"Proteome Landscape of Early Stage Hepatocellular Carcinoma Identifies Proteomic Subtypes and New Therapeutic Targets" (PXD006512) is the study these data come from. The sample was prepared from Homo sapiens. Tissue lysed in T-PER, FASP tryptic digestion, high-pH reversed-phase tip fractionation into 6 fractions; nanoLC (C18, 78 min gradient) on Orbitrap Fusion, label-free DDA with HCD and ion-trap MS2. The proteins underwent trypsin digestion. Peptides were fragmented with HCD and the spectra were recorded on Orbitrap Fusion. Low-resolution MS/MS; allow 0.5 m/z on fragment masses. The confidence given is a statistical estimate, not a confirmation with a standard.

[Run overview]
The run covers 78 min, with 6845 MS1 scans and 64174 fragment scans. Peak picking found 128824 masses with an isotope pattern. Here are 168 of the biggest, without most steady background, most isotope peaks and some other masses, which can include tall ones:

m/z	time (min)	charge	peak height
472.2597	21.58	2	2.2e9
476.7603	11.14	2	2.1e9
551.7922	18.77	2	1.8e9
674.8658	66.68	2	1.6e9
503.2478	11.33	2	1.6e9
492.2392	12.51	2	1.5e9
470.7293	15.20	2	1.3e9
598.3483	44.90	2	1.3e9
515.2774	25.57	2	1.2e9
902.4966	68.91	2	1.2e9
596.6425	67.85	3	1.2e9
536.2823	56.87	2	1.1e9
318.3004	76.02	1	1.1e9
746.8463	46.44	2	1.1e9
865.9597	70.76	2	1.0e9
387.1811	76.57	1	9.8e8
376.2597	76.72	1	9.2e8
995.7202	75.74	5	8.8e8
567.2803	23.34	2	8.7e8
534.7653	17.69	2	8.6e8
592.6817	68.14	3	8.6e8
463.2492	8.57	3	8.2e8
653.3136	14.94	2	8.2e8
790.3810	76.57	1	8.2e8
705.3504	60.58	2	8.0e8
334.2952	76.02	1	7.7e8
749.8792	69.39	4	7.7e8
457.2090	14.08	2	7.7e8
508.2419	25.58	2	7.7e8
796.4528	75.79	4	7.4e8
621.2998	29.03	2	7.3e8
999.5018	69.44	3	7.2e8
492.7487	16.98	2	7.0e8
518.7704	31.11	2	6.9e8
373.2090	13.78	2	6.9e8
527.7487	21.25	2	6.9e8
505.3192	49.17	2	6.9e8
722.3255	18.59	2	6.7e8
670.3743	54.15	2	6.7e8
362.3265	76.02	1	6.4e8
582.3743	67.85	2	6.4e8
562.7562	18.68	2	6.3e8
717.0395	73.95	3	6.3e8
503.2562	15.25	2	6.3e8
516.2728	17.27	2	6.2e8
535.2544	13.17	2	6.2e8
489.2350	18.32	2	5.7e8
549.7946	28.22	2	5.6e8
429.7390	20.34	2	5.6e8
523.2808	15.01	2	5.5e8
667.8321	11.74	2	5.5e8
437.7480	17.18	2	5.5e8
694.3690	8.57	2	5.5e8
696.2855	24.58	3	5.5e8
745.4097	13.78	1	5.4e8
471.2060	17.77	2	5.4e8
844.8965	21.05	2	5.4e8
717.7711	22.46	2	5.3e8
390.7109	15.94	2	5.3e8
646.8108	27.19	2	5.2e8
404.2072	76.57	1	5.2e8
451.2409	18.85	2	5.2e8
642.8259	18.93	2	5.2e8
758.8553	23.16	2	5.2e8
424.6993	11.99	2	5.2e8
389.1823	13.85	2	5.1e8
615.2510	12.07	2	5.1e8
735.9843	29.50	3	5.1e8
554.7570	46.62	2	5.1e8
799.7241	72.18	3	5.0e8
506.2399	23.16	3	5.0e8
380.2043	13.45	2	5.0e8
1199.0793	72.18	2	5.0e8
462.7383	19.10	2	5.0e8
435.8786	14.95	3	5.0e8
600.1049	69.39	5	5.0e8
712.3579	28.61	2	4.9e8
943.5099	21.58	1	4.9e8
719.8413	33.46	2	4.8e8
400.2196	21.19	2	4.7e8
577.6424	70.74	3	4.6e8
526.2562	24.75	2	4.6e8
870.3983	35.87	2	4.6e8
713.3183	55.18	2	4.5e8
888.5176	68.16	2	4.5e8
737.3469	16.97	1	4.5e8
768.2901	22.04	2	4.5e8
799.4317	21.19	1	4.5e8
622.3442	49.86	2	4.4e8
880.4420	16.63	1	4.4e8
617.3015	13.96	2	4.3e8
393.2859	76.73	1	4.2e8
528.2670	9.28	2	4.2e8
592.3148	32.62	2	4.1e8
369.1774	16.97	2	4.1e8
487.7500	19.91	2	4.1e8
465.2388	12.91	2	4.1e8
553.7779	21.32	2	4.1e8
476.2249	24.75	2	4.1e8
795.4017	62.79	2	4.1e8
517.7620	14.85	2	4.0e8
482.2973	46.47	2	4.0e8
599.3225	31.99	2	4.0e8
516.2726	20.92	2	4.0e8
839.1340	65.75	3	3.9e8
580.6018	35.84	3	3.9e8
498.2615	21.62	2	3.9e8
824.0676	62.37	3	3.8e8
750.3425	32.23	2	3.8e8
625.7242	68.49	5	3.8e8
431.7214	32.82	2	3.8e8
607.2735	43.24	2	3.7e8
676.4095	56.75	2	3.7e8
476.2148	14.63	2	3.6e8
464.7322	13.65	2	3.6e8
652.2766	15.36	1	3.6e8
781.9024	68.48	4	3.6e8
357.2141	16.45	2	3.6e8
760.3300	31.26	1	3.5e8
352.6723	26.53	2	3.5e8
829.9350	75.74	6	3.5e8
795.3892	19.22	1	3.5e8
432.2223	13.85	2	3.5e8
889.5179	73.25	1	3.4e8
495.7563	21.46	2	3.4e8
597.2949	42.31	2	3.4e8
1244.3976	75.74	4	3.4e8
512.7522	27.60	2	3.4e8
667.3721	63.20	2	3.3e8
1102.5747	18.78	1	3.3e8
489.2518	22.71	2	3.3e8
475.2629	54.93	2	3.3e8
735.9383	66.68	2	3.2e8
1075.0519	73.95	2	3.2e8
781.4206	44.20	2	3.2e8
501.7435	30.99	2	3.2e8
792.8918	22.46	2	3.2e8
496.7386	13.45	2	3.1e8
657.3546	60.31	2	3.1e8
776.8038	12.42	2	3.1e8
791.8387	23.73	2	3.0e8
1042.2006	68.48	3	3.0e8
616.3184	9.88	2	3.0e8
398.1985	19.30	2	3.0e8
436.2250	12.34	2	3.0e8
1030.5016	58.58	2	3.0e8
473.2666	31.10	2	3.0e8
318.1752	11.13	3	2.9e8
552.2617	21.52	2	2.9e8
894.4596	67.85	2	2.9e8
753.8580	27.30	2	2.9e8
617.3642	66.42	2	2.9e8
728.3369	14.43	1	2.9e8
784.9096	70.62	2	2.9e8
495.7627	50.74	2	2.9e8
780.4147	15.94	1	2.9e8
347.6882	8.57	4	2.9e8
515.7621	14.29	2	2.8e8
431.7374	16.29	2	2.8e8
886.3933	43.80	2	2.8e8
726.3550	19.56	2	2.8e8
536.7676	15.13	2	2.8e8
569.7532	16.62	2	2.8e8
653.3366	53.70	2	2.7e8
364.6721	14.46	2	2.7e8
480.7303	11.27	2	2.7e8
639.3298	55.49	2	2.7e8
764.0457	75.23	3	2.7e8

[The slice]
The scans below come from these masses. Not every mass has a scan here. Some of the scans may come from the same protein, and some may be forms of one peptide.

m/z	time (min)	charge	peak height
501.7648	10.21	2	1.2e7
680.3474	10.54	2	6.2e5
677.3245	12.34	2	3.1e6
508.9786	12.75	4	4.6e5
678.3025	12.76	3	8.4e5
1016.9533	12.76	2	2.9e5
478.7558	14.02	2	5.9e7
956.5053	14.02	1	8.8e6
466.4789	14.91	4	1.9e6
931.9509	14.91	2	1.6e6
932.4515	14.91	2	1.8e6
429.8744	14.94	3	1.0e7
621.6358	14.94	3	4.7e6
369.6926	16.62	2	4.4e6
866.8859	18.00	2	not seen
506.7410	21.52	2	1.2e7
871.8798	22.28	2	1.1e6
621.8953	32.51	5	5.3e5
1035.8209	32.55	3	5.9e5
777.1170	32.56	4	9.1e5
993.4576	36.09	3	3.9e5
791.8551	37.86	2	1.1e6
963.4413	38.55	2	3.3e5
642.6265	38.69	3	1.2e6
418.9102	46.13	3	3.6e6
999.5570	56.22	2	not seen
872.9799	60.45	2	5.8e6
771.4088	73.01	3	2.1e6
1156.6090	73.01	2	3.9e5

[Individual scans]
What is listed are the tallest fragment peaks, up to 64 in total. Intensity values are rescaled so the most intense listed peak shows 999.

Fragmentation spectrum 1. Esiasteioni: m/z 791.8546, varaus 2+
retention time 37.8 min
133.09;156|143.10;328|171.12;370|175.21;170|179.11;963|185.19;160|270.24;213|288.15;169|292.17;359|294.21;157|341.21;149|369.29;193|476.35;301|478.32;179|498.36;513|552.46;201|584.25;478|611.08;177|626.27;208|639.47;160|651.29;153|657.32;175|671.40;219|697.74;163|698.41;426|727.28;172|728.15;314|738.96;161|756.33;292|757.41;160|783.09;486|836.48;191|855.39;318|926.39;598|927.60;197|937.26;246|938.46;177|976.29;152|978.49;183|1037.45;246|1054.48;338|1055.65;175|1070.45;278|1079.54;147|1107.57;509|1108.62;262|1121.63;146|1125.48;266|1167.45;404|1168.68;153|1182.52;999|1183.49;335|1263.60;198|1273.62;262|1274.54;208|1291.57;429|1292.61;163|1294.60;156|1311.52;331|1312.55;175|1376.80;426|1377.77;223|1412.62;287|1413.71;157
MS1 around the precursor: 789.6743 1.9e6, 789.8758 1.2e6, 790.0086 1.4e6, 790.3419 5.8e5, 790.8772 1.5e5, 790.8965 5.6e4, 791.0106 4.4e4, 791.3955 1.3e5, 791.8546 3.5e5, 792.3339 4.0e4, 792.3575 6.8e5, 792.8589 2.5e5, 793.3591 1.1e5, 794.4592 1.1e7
Potential peptides:
1. AVTEGAQAVEEPSIC[Carbamidomethyl], carrying a sodium ion in place of a proton (+21.982 Da) at an undetermined site | 90%
Source protein: NADH-ubiquinone oxidoreductase 75 kDa subunit, mitochondrial (NDUFS1, P28331)
Fragment assignments: {"y11": 1182.52, "y1": 179.11, "y8": 926.39, "b11": 1107.57, "parent-18^2": 783.09, "b13": 1291.57, "b2": 171.12, "y2": 292.17, "y9": 1054.48, "y11+i": 1183.49, "y12": 1311.52, "a2": 143.10, "y7": 855.39, "y4": 476.35, "y6": 756.33, "y13": 1412.62, "y10": 1125.48, "b13-18": 1273.62, "b11+i": 1108.62, "y9-17": 1037.45, "a13": 1263.60, "b10": 978.49, "b7": 657.32, "y9+i": 1055.65, "y12+i": 1312.55, "b13+i": 1292.61, "y6+i": 757.41, "y13+i": 1413.71, "y12-17": 1294.60, "a11": 1079.54}

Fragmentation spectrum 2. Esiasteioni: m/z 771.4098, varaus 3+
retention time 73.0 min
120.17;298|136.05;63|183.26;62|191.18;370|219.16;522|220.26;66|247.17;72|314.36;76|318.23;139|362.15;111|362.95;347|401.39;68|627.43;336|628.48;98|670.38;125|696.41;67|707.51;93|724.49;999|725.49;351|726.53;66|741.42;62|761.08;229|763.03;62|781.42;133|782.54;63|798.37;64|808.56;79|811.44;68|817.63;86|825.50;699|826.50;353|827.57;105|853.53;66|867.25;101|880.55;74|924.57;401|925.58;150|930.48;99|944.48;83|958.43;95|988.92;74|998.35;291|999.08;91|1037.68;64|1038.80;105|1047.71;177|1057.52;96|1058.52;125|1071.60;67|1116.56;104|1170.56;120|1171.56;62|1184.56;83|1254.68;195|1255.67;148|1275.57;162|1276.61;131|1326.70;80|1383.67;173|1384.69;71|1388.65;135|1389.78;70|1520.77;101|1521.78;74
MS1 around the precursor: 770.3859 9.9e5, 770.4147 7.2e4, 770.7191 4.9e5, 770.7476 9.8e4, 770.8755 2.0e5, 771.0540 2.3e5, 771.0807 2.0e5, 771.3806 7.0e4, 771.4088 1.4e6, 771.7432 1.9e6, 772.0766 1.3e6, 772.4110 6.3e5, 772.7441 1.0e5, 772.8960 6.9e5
Potential peptides:
1. AFVFDVIHEGC[Carbamidomethyl]LVTPPELLR | 99%
Source protein: Peroxisomal carnitine O-octanoyltransferase (CROT, Q9UKG9)
Fragment assignments: {"y6": 724.49, "y7": 825.50, "b2": 219.16, "y8": 924.57, "a2": 191.18, "y7+i": 826.50, "y6+i": 725.49, "y6^2": 362.95, "y5": 627.43, "immonium F": 120.17, "y17^2": 998.35, "y13^2": 761.08, "y11": 1254.68, "y18^2": 1047.71, "y12": 1383.67, "b11": 1275.57, "y8+i": 925.58, "y11+i": 1255.67, "b3": 318.23, "b12": 1388.65, "b11+i": 1276.61, "b9": 1058.52, "y18-18^2": 1038.80, "y15^2": 867.25, "y13": 1520.77, "y5+i": 628.48, "y6-17": 707.51, "y14^2": 817.63, "y5^2": 314.36, "y13+i": 1521.78, "y12+i": 1384.69, "b12+i": 1389.78, "y3": 401.39, "y9": 1037.68}

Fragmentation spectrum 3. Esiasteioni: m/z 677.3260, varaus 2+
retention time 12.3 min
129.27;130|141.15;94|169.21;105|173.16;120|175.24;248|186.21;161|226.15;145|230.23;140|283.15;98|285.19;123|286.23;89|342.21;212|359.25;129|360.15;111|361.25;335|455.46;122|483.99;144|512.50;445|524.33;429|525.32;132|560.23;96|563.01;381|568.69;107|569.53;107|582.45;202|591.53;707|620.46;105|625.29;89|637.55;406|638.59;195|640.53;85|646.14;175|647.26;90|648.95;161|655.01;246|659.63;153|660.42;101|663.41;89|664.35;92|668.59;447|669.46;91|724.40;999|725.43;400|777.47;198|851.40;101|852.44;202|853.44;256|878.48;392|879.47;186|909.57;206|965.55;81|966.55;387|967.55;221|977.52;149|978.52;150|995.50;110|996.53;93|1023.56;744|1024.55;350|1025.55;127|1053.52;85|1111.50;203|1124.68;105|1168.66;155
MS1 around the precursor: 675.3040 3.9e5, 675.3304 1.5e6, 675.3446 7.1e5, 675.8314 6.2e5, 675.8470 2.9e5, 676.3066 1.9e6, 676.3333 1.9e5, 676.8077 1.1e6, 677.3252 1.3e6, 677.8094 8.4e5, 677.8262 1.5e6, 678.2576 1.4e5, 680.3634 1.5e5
Potential peptides:
1. GDGTGGK[Carbamidomethyl]SIYGER | 70%
Source protein: Peptidyl-prolyl cis-trans isomerase B (PPIB, P23284), if the peptide is right
Fragment assignments: {"y6": 724.40, "y9": 1023.56, "y11^2": 591.53, "parent-18^2": 668.59, "y9^2": 512.50, "y4": 524.33, "y5": 637.55, "y6+i": 725.43, "y8": 966.55, "y10^2": 563.01, "y9+i": 1024.55, "y3": 361.25, "y1": 175.24, "y8+i": 967.55, "y7": 909.57, "y5+i": 638.59, "y12^2": 648.95, "y8^2": 483.99, "b3": 230.23, "y4+i": 525.32, "y7^2": 455.46, "b2": 173.16, "y10": 1124.68, "a10": 965.55}

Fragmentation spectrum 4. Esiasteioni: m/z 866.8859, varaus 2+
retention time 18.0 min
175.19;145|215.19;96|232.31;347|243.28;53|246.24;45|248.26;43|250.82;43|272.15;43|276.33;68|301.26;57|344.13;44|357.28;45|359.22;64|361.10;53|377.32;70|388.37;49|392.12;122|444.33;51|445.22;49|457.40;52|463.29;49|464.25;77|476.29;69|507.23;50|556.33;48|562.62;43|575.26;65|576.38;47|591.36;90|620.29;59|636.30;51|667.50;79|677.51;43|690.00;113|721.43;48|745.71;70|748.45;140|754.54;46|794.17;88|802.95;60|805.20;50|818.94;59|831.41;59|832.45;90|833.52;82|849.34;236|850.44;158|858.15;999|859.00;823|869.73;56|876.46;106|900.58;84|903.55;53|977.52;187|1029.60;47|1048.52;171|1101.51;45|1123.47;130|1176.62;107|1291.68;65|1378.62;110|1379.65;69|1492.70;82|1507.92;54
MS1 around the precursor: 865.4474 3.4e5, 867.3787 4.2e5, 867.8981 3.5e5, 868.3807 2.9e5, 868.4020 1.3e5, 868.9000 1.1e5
Potential peptides:
1. QPEPSAPTEGEEASGPK + a sodium ion in place of a proton (+21.982 Da) (site open) | 90%
Source protein: Paralemmin-3 (PALM3, A6NDB9)
Fragment assignments: {"parent-18^2": 858.15, "b10-17": 977.52, "y11 or b11": 1123.47, "y14^2": 690.00, "y14": 1378.62, "y12-18": 1176.62, "y14+i": 1379.65, "y16^2": 802.95, "y3": 301.26, "y9^2": 463.29, "y4": 388.37, "y7-18": 721.43, "y15^2": 754.54}

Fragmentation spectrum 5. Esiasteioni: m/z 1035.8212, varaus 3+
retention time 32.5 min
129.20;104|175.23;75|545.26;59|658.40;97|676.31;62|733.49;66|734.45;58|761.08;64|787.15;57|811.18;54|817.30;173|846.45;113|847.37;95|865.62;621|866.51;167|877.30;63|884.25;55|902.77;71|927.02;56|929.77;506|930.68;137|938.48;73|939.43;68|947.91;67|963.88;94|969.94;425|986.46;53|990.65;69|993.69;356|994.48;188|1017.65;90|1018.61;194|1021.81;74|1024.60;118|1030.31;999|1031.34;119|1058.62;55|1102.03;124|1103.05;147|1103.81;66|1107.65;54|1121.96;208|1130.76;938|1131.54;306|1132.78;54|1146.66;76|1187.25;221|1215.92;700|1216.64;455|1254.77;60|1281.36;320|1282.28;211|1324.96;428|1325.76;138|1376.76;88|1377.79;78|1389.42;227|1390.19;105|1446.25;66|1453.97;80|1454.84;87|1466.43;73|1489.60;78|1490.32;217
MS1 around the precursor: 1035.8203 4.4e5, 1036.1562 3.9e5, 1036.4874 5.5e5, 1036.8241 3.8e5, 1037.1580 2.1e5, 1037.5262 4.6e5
Potential peptides:
1. KAEESMGIGSEEKPGTGRDEAEMSPVVER | 99%
Source protein: Paralemmin-3 (PALM3, A6NDB9)
Fragment assignments: {"y21^2": 1130.76, "y23^2": 1215.92, "y16^2": 865.62, "y17^2": 929.77, "y25^2": 1324.96, "y27^3": 969.94, "y24^2": 1281.36, "y26^2": 1389.42, "y22^2": 1187.25, "y21-18^2 or y21-17^2": 1121.96, "y7 or y15^2": 817.30, "y20^2": 1102.03, "b8": 846.45, "b6-18": 658.40, "y9": 1017.65, "b13": 1376.76, "y27^2": 1453.97, "b13+i": 1377.79, "y10": 1146.66, "y1": 175.23, "b28^2": 1466.43, "b10": 990.65, "b7": 733.49, "b6": 676.31, "b5": 545.26, "y19^2": 1058.62}

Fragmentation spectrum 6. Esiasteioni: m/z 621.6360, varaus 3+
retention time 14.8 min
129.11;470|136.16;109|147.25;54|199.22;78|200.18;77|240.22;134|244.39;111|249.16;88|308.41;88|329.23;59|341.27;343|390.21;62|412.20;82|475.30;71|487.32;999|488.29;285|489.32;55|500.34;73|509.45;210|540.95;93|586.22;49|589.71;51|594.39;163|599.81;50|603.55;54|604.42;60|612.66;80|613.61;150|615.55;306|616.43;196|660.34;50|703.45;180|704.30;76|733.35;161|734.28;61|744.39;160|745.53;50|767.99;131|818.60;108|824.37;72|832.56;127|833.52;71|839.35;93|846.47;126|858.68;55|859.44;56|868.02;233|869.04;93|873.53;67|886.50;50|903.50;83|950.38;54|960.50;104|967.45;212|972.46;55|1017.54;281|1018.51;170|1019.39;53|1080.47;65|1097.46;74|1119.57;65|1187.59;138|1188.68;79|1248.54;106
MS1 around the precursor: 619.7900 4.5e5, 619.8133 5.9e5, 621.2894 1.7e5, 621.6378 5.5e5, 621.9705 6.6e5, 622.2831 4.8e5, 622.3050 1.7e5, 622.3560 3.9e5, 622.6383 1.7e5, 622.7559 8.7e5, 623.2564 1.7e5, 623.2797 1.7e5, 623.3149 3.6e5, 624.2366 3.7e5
Against scan 5, the neutral mass is about 1242.56 Da lighter. Shared peaks include scan 5's b7 and b8. Moved by the same mass, divided by the ion's charge: that scan's y16^2 to 244.39 (y5^2 here), y17^2 to 308.41 (y6^2 here), y21^2 to 509.45 (y10^2 here), y23^2 to 594.39 (y12^2 here), y25^2 to 703.45 (y14^2 here).
Potential peptides:
1. KAEESMGIGSEEKPGTGR | 99%
Source protein: Paralemmin-3 (PALM3, A6NDB9)
Fragment assignments: {"y5": 487.32, "y5+i": 488.29, "y10": 1017.54, "y17^2": 868.02, "y10^2": 509.45, "y14^2": 703.45, "y10+i": 1018.51, "y12^2": 594.39, "b7": 733.35, "y7": 744.39, "y12": 1187.59, "y15^2": 767.99, "y16^2": 832.56, "b8": 846.47, "y5^2": 244.39, "b12": 1248.54, "y9": 960.50, "y6^2": 308.41, "b9": 903.50, "y12+i": 1188.68, "b2": 200.18, "y10-18^2": 500.34, "y8": 873.53, "b11": 1119.57, "y4": 390.21, "b7+i": 734.28, "b3": 329.23, "b10-18": 972.46, "y7+i": 745.53, "b9-17": 886.50}

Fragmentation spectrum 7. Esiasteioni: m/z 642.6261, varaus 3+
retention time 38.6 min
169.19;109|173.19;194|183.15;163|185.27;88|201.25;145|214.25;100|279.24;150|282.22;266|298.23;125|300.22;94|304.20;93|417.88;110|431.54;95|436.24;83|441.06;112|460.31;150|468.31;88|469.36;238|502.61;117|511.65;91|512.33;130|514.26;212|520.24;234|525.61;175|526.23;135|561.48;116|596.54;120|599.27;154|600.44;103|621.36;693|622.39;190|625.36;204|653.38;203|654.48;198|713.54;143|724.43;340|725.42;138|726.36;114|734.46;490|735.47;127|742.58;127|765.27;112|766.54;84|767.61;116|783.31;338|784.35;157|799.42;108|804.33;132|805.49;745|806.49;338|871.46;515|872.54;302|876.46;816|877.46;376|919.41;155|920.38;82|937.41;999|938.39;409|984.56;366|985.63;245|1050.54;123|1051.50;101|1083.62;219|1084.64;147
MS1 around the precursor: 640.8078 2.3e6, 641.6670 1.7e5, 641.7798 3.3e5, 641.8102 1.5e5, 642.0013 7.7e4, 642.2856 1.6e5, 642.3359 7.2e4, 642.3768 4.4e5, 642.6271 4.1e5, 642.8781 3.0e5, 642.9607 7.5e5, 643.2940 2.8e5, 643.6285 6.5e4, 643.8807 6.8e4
Potential peptides:
1. C[Carbamidomethyl]HSEPDGPGIAALTSEER | 99%
Source protein: Peroxisomal carnitine O-octanoyltransferase (CROT, Q9UKG9)
Fragment assignments: {"b9": 937.41, "y8": 876.46, "y7": 805.49, "y5": 621.36, "y6": 734.46, "b9+i": 938.39, "y8+i": 877.46, "y7+i": 806.49, "b7": 783.31, "b9^2": 469.36, "y4": 520.24, "b4": 514.26, "b13^2": 653.38, "y5+i": 622.39, "b7+i": 784.35, "b9-18": 919.41, "b9-18^2": 460.31, "y6+i": 735.47, "b2": 298.23, "b10": 1050.54, "b11^2": 561.48, "b10+i": 1051.50, "y2": 304.20, "b9-18+i": 920.38}

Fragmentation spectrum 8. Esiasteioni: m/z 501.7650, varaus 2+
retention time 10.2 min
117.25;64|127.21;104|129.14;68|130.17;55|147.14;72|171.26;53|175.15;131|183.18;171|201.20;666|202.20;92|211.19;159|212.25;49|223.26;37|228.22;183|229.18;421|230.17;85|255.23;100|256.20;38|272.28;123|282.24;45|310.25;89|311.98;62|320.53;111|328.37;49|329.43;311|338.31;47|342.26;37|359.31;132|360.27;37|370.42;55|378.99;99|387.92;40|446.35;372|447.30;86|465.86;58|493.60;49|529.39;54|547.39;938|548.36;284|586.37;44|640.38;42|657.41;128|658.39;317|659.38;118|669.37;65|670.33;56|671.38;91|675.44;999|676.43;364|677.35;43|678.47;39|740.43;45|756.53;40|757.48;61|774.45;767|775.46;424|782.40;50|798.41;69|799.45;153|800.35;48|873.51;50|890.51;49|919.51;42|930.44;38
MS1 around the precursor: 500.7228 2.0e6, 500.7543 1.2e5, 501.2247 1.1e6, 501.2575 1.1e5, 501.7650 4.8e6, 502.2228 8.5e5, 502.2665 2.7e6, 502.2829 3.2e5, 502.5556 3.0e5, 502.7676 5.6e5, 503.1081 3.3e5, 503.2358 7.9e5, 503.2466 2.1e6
Potential peptides:
1. EVVQTSSPR | 99%
Source protein: Paralemmin-3 (PALM3, A6NDB9)
Fragment assignments: {"y6": 675.44, "y5": 547.39, "y7": 774.45, "a2": 201.20, "y7+i": 775.46, "b2": 229.18, "y4": 446.35, "y6+i": 676.43, "y6-17": 658.39, "y6-18^2": 329.43, "y5+i": 548.36, "b2-18": 211.19, "y3": 359.31, "y1": 175.15, "y6-18": 657.41, "y2": 272.28, "y6-17+i": 659.38, "y2-17": 255.23, "y7-18^2": 378.99, "b3-18": 310.25, "y4+i": 447.30, "y7-17": 757.48, "y8": 873.51, "b3": 328.37, "y6^2": 338.31, "y7^2": 387.92, "y7-18": 756.53, "y3+i": 360.27, "y3-17": 342.26}

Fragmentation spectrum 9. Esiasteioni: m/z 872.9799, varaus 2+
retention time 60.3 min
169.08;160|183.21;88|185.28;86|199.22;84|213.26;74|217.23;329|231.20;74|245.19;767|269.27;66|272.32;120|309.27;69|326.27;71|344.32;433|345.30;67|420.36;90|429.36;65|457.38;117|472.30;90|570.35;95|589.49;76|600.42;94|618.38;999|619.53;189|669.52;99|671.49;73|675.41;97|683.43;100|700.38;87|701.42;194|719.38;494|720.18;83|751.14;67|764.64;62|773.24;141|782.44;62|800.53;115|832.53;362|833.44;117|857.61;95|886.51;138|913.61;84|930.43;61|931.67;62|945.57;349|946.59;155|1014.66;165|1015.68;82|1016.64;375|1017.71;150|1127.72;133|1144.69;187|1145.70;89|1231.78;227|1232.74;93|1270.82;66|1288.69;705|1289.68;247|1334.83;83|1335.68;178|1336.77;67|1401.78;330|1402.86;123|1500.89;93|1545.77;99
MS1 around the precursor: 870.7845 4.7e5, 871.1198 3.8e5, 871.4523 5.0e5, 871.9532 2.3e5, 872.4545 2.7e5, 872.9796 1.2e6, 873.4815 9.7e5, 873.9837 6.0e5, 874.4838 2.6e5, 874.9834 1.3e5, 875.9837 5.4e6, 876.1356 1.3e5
Potential peptides:
1. LMVLGSQALLTPTSADK | 99%
Source protein: 2-hydroxyacyl-CoA lyase 2 (ILVBL, A1L0T0)
Fragment assignments: {"y6": 618.38, "b2": 245.19, "y13": 1288.69, "y7": 719.38, "b3": 344.32, "y10": 1016.64, "y8": 832.53, "y9": 945.57, "y14": 1401.78, "a2": 217.23, "y13+i": 1289.68, "y12": 1231.78, "y6+i": 619.53, "y11": 1144.69, "y9+i": 946.59, "y10+i": 1017.71, "b11": 1127.72, "y14+i": 1402.86, "y8+i": 833.44, "b4": 457.38, "b8": 800.53, "y6-18": 600.42, "y15": 1500.89, "y12+i": 1232.74, "y4": 420.36, "y11+i": 1145.70, "b9": 913.61, "y7+i": 720.18, "b3-18": 326.27, "y15^2": 751.14, "y13-18": 1270.82, "a4": 429.36, "b8-18": 782.44}

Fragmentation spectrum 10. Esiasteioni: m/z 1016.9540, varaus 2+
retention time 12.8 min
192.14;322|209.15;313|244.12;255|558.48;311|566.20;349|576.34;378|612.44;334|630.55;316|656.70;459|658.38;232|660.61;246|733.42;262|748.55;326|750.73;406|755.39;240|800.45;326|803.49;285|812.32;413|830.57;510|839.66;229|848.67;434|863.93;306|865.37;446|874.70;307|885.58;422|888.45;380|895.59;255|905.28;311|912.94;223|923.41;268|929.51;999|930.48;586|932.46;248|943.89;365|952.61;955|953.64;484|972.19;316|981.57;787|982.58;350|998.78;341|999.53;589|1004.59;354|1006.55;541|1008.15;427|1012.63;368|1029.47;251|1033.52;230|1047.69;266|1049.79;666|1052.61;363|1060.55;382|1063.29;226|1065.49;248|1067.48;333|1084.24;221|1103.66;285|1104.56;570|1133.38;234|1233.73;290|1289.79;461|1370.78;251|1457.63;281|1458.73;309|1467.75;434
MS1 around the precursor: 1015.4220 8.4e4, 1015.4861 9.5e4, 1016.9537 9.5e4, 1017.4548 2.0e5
Potential peptides:
1. AHQDNPHEGEDQVSDQVK | 99%
Source protein: Max-like protein X (MLX, Q9UH92)
Fragment assignments: {"b8": 929.51, "y17^2": 981.57, "b8+i": 930.48, "y10": 1104.56, "b15^2": 830.57, "y13": 1467.75, "parent-18^2": 1008.15, "y5": 576.34, "b5": 566.20, "b7": 800.45, "b2": 209.15, "b13+i": 1458.73, "y11": 1233.73, "y7": 803.49, "b13": 1457.63, "y9": 1047.69, "y12": 1370.78, "y9-18": 1029.47, "y6-17": 658.38, "y16^2": 912.94}

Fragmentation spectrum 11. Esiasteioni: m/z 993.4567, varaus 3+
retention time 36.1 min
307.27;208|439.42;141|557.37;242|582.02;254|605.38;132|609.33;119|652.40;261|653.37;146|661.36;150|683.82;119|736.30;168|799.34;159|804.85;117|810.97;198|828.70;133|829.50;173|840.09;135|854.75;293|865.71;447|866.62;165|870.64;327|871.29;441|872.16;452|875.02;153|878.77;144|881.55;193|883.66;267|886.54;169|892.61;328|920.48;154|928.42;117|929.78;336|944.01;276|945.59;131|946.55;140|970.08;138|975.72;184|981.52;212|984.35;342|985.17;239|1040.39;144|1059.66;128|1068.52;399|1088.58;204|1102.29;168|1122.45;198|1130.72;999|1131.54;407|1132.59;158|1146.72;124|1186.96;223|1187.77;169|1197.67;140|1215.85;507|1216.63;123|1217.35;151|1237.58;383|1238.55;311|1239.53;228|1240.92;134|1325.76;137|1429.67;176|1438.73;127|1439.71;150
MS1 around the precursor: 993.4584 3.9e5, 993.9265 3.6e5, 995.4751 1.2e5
Potential peptides:
1. AEESMGIGSEEKPGTGRDEAEMSPVVER via the M+1 peak | 90%
Source protein: Paralemmin-3 (PALM3, A6NDB9)
Fragment assignments: {"y21^2": 1130.72, "y23^2": 1215.85, "y16^2": 865.71, "y17^2": 929.78, "y24^3": 854.75, "y25^3": 883.66, "y22^2": 1186.96, "y23^3": 810.97, "y20^2 or b11-18": 1102.29, "y7-18": 799.34, "y8": 946.55, "b6 or b18-18^3": 605.38, "b22^2 or y10": 1146.72, "y8-18": 928.42}

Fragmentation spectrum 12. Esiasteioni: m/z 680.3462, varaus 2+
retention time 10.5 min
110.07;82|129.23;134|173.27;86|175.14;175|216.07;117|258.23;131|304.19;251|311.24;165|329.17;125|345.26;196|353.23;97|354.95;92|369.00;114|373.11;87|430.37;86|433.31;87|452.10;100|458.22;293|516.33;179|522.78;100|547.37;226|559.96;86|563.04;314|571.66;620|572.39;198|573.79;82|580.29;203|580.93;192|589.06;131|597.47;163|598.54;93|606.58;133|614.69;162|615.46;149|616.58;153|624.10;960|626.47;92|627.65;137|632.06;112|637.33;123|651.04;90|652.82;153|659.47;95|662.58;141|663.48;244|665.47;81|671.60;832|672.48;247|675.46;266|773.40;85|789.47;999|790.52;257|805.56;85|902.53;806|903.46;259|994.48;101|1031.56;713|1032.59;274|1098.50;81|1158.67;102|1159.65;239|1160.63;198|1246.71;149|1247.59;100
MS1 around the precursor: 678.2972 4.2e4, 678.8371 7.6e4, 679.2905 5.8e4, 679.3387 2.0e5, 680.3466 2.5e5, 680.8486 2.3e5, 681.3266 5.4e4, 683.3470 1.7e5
Potential peptides:
1. LSQEINKNEER | 99%
Source protein: Lymphocyte cytosolic protein 2 (LCP2, Q13094)
Fragment assignments: {"y6": 789.47, "y10^2": 624.10, "parent-18^2": 671.60, "y7": 902.53, "y8": 1031.56, "b4": 458.22, "y8+i": 1032.59, "y5": 675.46, "y7+i": 903.46, "y6+i": 790.52, "y2": 304.19, "y9": 1159.65, "y4": 547.37, "y9+i": 1160.63, "y8^2": 516.33, "y1": 175.14, "b3-18": 311.24, "y10": 1246.71, "b3": 329.17, "y10+i": 1247.59, "y3": 433.31, "a2": 173.27, "a4": 430.37}

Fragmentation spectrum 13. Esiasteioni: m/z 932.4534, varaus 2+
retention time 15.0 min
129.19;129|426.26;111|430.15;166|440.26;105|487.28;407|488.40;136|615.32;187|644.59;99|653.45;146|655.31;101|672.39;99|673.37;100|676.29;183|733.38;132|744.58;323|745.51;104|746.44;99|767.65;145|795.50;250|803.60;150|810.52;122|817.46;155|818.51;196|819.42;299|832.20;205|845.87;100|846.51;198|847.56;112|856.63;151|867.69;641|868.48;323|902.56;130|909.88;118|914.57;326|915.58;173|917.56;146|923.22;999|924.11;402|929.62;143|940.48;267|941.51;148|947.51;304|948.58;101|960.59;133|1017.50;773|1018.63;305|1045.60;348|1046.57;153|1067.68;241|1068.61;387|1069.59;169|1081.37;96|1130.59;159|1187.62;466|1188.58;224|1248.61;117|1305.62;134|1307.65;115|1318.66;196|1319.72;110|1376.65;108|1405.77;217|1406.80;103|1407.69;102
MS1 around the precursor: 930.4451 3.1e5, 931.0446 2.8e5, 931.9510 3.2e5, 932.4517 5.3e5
Potential peptides:
1. KAEESMGIGSEEKPGTGR via the M+1 peak | 99%
Source protein: Paralemmin-3 (PALM3, A6NDB9)
Fragment assignments: {"parent-18^2": 923.22, "y10": 1017.50, "y17^2": 867.69, "y12": 1187.62, "y5": 487.28, "y7": 744.58, "y10+i": 1018.63, "y12+i": 1188.58, "y14": 1405.77, "b8": 846.51, "y13": 1318.66, "a8": 818.51, "y6": 615.32, "b6": 676.29, "a4": 430.15, "y11": 1130.59, "y5+i": 488.40, "y9": 960.59, "b7": 733.38, "b12": 1248.61, "b8+i": 847.56, "y13+i": 1319.72, "b13": 1376.65, "b4-18": 440.26, "y7+i": 745.51, "y14+i": 1406.80}

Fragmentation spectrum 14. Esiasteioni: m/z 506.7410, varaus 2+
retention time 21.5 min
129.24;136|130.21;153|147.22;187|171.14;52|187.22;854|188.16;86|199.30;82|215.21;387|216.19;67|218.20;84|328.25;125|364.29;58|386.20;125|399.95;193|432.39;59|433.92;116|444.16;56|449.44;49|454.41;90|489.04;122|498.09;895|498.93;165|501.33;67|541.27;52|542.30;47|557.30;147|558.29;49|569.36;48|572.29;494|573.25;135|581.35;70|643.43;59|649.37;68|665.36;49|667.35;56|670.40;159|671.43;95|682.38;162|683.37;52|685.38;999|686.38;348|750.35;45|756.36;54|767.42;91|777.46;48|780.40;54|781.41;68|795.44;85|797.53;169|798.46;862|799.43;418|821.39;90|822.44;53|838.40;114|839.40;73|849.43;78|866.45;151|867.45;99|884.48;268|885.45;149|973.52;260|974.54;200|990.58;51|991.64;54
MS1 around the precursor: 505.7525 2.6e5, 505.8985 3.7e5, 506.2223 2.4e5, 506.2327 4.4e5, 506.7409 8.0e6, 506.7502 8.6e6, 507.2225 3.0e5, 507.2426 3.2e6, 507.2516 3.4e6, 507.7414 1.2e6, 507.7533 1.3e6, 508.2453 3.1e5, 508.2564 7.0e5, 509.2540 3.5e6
Potential peptides:
1. DVIIADC[Carbamidomethyl]GK, carrying a sodium ion in place of a proton (+21.982 Da) at an undetermined site | 90%
Source protein: Peptidyl-prolyl cis-trans isomerase B (PPIB, P23284)
Fragment assignments: {"y6": 685.38, "parent-18^2": 498.09, "y7": 798.46, "a2": 187.22, "y5": 572.29, "y7+i": 799.43, "b2": 215.21, "y6+i": 686.38, "y7^2": 399.95, "y1": 147.22, "y1-17": 130.21, "b8": 866.45, "y1-18": 129.24, "y5+i": 573.25, "b3": 328.25, "a8": 838.40, "b8+i": 867.45, "b8-17": 849.43, "b6": 649.37, "y4": 501.33, "y3": 364.29, "y6-18": 667.35, "y7-18": 780.40, "y8^2": 449.44}

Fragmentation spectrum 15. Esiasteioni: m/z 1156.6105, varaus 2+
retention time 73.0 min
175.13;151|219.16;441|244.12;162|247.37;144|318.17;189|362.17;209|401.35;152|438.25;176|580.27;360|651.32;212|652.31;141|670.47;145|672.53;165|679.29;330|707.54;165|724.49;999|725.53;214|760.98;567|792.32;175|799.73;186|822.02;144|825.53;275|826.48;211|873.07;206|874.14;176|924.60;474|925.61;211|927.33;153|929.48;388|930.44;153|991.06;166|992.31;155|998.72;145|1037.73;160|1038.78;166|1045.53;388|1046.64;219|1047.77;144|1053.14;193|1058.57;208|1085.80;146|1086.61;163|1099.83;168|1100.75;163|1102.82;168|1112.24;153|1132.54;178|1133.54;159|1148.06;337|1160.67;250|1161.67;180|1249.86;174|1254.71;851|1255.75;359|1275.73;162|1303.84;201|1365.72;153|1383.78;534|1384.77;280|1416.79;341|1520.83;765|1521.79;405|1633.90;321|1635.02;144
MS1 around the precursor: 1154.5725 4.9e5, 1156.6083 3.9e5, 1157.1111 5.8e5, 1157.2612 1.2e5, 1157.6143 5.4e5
Same neutral mass as scan 2, in a different charge state and at about the same time. Shared peaks include scan 2's y6, y7, y8, y9, y11, y12, y13 and y13^2.
Potential peptides:
1. AFVFDVIHEGC[Carbamidomethyl]LVTPPELLR | 99%
Source protein: Peroxisomal carnitine O-octanoyltransferase (CROT, Q9UKG9)
Fragment assignments: {"y6": 724.49, "y11": 1254.71, "y13": 1520.83, "y13^2": 760.98, "y12": 1383.78, "y8": 924.60, "b2": 219.16, "y13+i": 1521.79, "b8": 929.48, "b5": 580.27, "y11+i": 1255.75, "parent-18^2": 1148.06, "b6": 679.29, "y14": 1633.90, "y12+i": 1384.77, "y7": 825.53, "y6+i": 725.53, "a6": 651.32, "y8+i": 925.61, "b9": 1058.57, "b3": 318.17, "b7": 792.32, "y18-18^2": 1038.78, "y6-17": 707.54, "b11": 1275.73, "y9": 1037.73, "b8+i": 930.44, "y12-18": 1365.72, "y19-18^2": 1112.24, "y3": 401.35, "y1": 175.13, "y14+i": 1635.02}

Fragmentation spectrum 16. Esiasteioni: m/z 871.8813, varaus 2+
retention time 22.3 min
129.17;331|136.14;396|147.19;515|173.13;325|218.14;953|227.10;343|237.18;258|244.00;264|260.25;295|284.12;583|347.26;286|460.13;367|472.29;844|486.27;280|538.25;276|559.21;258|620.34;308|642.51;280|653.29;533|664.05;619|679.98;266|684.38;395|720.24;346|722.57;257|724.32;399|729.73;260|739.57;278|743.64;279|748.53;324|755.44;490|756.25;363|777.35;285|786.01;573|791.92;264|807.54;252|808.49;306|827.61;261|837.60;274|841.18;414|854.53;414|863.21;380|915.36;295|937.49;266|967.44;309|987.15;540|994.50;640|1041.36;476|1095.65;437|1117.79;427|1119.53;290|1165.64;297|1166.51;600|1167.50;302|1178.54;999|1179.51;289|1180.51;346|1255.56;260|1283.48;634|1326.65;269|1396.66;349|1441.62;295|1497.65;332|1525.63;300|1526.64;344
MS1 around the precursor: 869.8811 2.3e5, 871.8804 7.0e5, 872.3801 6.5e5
Potential peptides:
1. ATEDC[Carbamidomethyl]ATGATGPELEAK with a sodium ion in place of a proton (+21.982 Da) (unlocalised) | 90%
Source protein: Paralemmin-3 (PALM3, A6NDB9)
Fragment assignments: {"y2": 218.14, "y10": 994.50, "b13": 1283.48, "y13^2": 664.05, "y12": 1166.51, "b3-18": 284.12, "y15^2": 786.01, "y1": 147.19, "y11": 1095.65, "parent-18^2": 863.21, "y4": 460.13, "b14": 1396.66, "b15+i": 1526.64, "y1-18": 129.17, "b2": 173.13, "y12+i": 1167.50, "b15": 1525.63, "y14": 1441.62, "y3": 347.26, "y13": 1326.65, "y9": 937.49, "y16-18^2": 827.61, "a13": 1255.56, "b5-18": 559.21}

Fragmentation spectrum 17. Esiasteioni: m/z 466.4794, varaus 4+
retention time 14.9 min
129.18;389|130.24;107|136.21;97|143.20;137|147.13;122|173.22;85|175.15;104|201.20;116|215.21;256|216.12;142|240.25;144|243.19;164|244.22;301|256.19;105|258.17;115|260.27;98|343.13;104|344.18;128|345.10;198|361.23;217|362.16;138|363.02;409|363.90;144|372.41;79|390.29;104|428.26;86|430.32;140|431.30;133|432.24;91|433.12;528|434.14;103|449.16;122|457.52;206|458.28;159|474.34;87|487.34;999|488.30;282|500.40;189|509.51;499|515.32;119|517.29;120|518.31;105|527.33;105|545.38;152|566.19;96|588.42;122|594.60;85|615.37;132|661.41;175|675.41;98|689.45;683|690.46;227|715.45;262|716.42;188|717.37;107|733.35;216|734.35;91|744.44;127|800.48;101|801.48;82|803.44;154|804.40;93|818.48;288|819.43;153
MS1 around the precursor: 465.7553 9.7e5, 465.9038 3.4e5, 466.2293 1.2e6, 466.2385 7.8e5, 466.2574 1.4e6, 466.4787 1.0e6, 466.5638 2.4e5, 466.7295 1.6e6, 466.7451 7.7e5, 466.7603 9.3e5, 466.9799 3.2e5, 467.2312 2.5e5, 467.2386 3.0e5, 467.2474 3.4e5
Same neutral mass as scan 6, at another charge and at about the same time. Recurring here: scan 6's b7, y4, y5, y5^2, y7, y10^2 and y12^2.
Potential peptides:
1. KAEESMGIGSEEKPGTGR | 99%
Source protein: Paralemmin-3 (PALM3, A6NDB9)
Fragment assignments: {"y5": 487.34, "y10^2": 509.51, "y5^2": 244.22, "y5+i": 488.30, "y2-17": 215.21, "b7": 733.35, "b5": 545.38, "y6": 615.37, "y7": 744.44, "b5-18": 527.33, "y4": 390.29, "y1": 175.15, "y11^2": 566.19, "b7+i": 734.35, "y12^2": 594.60, "y4-18": 372.41}

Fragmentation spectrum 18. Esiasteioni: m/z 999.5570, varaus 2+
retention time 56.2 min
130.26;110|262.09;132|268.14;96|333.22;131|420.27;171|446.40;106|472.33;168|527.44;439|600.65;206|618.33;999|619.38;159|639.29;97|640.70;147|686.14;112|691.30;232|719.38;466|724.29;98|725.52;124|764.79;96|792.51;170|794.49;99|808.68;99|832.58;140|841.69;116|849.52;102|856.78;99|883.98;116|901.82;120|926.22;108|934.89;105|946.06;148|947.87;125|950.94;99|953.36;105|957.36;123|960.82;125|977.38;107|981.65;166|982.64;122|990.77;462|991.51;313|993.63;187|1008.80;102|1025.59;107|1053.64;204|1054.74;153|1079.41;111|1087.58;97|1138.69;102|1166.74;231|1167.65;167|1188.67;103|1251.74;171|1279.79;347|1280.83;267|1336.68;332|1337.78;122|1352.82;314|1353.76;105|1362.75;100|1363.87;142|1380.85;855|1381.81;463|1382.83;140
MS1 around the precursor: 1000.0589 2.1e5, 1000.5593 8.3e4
Compared with scan 9, this peptide measures about 253.15 Da heavier. The peaks in common include that scan's y4, y6, y7 and y8. Shifted by that mass: scan 9's b8 to 1053.64 (b10 here), b9 to 1166.74 (b11 here), b11 to 1380.85 (b13 here).
Potential peptides:
1. RPLMVLGSQALLTPTSADK | 99%
Source protein: 2-hydroxyacyl-CoA lyase 2 (ILVBL, A1L0T0)
Fragment assignments: {"y6": 618.33, "b13": 1380.85, "y7": 719.38, "b13+i": 1381.81, "parent-18^2": 990.77, "b10^2": 527.44, "b12": 1279.79, "a13": 1352.82, "parent-17^2": 991.51, "b12+i": 1280.83, "b11": 1166.74, "b10": 1053.64, "y4": 420.27, "b11+i": 1167.65, "y6+i": 619.38, "b10+i": 1054.74, "b13-17": 1363.87, "y8": 832.58, "y2": 262.09, "y3": 333.22, "a10": 1025.59, "a11": 1138.69, "b13-18": 1362.75}

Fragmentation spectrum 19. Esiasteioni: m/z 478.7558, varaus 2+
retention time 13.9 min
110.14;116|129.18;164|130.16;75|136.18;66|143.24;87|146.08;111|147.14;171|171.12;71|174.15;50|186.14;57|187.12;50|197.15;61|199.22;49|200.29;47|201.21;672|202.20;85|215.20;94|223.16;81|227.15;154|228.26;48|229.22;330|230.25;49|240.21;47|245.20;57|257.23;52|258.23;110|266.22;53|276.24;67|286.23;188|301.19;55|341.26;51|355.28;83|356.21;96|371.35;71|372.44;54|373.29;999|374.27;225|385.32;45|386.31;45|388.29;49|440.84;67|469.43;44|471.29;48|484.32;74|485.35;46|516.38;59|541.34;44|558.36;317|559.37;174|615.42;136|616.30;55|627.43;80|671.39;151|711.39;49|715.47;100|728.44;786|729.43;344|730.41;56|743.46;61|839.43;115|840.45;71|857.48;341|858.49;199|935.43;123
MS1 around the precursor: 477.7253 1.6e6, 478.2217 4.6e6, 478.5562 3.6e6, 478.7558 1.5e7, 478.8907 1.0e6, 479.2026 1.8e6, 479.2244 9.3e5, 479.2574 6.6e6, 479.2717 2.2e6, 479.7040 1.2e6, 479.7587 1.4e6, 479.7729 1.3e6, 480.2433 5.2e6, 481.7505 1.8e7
Potential peptides:
1. VEGIGQPEK | 99%
Source protein: SPRY domain-containing protein 4 (SPRYD4, Q8WW59)
Fragment assignments: {"y3": 373.29, "y7": 728.44, "a2": 201.21, "y7+i": 729.43, "y8": 857.48, "b2": 229.22, "y5": 558.36, "y3+i": 374.27, "y8+i": 858.49, "b3": 286.23, "y1": 147.14, "y1-18": 129.18, "y6": 671.39, "y8-18": 839.43, "a3 or y2-18": 258.23, "y3-17": 356.21, "y3-18": 355.28, "y4-17": 484.32, "y2": 276.24, "y7-17": 711.39, "y5-17": 541.34}

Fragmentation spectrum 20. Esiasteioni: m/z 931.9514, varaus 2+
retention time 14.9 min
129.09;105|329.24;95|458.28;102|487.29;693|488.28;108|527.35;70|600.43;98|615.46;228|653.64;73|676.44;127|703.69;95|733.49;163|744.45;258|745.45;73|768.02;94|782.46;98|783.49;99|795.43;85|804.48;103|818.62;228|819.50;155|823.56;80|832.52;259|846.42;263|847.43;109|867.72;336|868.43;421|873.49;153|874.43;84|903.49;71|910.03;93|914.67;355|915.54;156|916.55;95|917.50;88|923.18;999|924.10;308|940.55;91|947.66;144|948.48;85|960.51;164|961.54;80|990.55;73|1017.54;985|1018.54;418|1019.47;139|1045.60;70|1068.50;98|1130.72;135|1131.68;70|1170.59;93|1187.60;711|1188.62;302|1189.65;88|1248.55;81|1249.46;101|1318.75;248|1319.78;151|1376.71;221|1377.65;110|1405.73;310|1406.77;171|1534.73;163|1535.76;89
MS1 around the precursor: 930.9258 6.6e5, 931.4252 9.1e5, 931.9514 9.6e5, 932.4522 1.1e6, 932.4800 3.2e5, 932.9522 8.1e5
Same neutral mass as scan 17, at another charge and at about the same time. The peaks in common include that scan's b7, y5, y6 and y7.
Potential peptides:
1. KAEESMGIGSEEKPGTGR | 99%
Source protein: Paralemmin-3 (PALM3, A6NDB9)
Fragment assignments: {"parent-18^2": 923.18, "y10": 1017.54, "y12": 1187.60, "y5": 487.29, "y10+i": 1018.54, "y17^2": 867.72, "y14": 1405.73, "y12+i": 1188.62, "b8": 846.42, "y16^2": 832.52, "y7": 744.45, "y13": 1318.75, "y6": 615.46, "b13": 1376.71, "y14+i": 1406.77, "y9": 960.51, "b7": 733.49, "y15": 1534.73, "y8": 873.49, "y13+i": 1319.78, "y11": 1130.72, "b6": 676.44, "b13+i": 1377.65, "b8+i": 847.43, "y5+i": 488.28, "b4": 458.28, "b3": 329.24, "y15^2": 768.02, "y12-17": 1170.59, "y15+i": 1535.76, "y8+i": 874.43, "b12": 1248.55, "y9+i": 961.54, "y16-18^2": 823.56, "y7+i": 745.45, "b10": 990.55, "b9": 903.49, "y11+i": 1131.68, "b5-18": 527.35}

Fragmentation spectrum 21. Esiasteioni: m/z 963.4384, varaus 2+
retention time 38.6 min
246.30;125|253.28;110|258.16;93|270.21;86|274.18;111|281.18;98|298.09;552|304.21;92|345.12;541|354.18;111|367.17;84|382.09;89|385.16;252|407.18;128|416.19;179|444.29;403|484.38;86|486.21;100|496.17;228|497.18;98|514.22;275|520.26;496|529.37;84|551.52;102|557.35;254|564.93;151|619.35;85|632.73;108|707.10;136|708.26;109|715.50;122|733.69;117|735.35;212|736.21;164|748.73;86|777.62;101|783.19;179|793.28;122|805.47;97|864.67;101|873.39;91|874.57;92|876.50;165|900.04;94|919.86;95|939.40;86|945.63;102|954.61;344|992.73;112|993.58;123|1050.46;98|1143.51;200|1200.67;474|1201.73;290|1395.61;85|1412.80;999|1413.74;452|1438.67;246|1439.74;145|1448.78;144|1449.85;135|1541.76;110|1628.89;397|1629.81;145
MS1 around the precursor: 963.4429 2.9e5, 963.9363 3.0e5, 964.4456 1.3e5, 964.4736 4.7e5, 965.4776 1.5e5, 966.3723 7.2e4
The same neutral mass as scan 7, at another charge and at about the same time. The peaks in common include scan 7's b2, b4, b7, b10, y2, y4, y7 and y8.
Potential peptides:
1. C[Carbamidomethyl]HSEPDGPGIAALTSEER | 99%
Source protein: Peroxisomal carnitine O-octanoyltransferase (CROT, Q9UKG9)
Fragment assignments: {"y14": 1412.80, "b2": 298.09, "y4": 520.26, "y12": 1200.67, "y14+i": 1413.74, "y16": 1628.89, "parent-18^2": 954.61, "y12+i": 1201.73, "b4": 514.22, "b3": 385.16, "b4-18": 496.17, "y11": 1143.51, "b7": 783.19, "y3-17": 416.19, "y8": 876.50, "y16+i": 1629.81, "y14^2": 707.10, "y15": 1541.76, "a4": 486.21, "b10": 1050.46, "b4-18+i": 497.18, "y7": 805.47, "y2": 304.21, "a2": 270.21, "b3-18": 367.17}

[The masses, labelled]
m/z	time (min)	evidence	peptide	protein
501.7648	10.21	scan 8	EVVQTSSPR	PALM3
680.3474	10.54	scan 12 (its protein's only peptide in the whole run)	LSQEINKNEER	LCP2 (rests on one peptide)
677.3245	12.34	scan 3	GDGTGGK[Carbamidomethyl]SIYGER (uncertain)	PPIB, if the peptide is right
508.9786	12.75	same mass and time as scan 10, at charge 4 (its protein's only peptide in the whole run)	AHQDNPHEGEDQVSDQVK	MLX (rests on one peptide)
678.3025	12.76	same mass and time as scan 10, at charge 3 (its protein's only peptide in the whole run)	AHQDNPHEGEDQVSDQVK	MLX (rests on one peptide)
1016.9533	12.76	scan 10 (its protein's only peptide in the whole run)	AHQDNPHEGEDQVSDQVK	MLX (rests on one peptide)
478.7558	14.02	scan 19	VEGIGQPEK	SPRYD4
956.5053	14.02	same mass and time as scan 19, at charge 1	VEGIGQPEK	SPRYD4
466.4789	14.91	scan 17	KAEESMGIGSEEKPGTGR	PALM3
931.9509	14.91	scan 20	KAEESMGIGSEEKPGTGR	PALM3
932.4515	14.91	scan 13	KAEESMGIGSEEKPGTGR via the M+1 peak	PALM3
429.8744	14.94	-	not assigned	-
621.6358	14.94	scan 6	KAEESMGIGSEEKPGTGR	PALM3
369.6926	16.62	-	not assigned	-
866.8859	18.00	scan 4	QPEPSAPTEGEEASGPK plus a sodium ion in place of a proton (+21.982 Da), site not determined	PALM3
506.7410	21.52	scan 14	DVIIADC[Carbamidomethyl]GK, carrying a sodium ion in place of a proton (+21.982 Da) at an undetermined site	PPIB
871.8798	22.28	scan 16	ATEDC[Carbamidomethyl]ATGATGPELEAK plus a sodium ion in place of a proton (+21.982 Da), site not determined	PALM3
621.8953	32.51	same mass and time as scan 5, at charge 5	KAEESMGIGSEEKPGTGRDEAEMSPVVER	PALM3
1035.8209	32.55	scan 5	KAEESMGIGSEEKPGTGRDEAEMSPVVER	PALM3
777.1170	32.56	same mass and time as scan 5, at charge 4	KAEESMGIGSEEKPGTGRDEAEMSPVVER	PALM3
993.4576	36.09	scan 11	AEESMGIGSEEKPGTGRDEAEMSPVVER via the M+1 peak	PALM3
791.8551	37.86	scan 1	AVTEGAQAVEEPSIC[Carbamidomethyl] plus a sodium ion in place of a proton (+21.982 Da), site not determined	NDUFS1
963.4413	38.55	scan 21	C[Carbamidomethyl]HSEPDGPGIAALTSEER	CROT
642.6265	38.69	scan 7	C[Carbamidomethyl]HSEPDGPGIAALTSEER	CROT
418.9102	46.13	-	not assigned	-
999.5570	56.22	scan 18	RPLMVLGSQALLTPTSADK	ILVBL
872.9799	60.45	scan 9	LMVLGSQALLTPTSADK	ILVBL
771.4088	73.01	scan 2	AFVFDVIHEGC[Carbamidomethyl]LVTPPELLR	CROT
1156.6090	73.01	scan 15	AFVFDVIHEGC[Carbamidomethyl]LVTPPELLR	CROT

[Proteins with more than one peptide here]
- Scans 2, 7, 15 and 21: 2 peptides of Peroxisomal carnitine O-octanoyltransferase (CROT, Q9UKG9). These scans cover residues 200-219 and 228-245 of its 612 residues.
- Scans 4, 5, 6, 8, 11, 13, 16, 17 and 20: 6 peptides of Paralemmin-3 (PALM3, A6NDB9). These scans cover residues 227-243, 297-305, 397-425 and 647-663 of its 673 residues.
- Scans 9 and 18: 2 peptides of 2-hydroxyacyl-CoA lyase 2 (ILVBL, A1L0T0). These scans cover residues 285-303 of its 632 residues.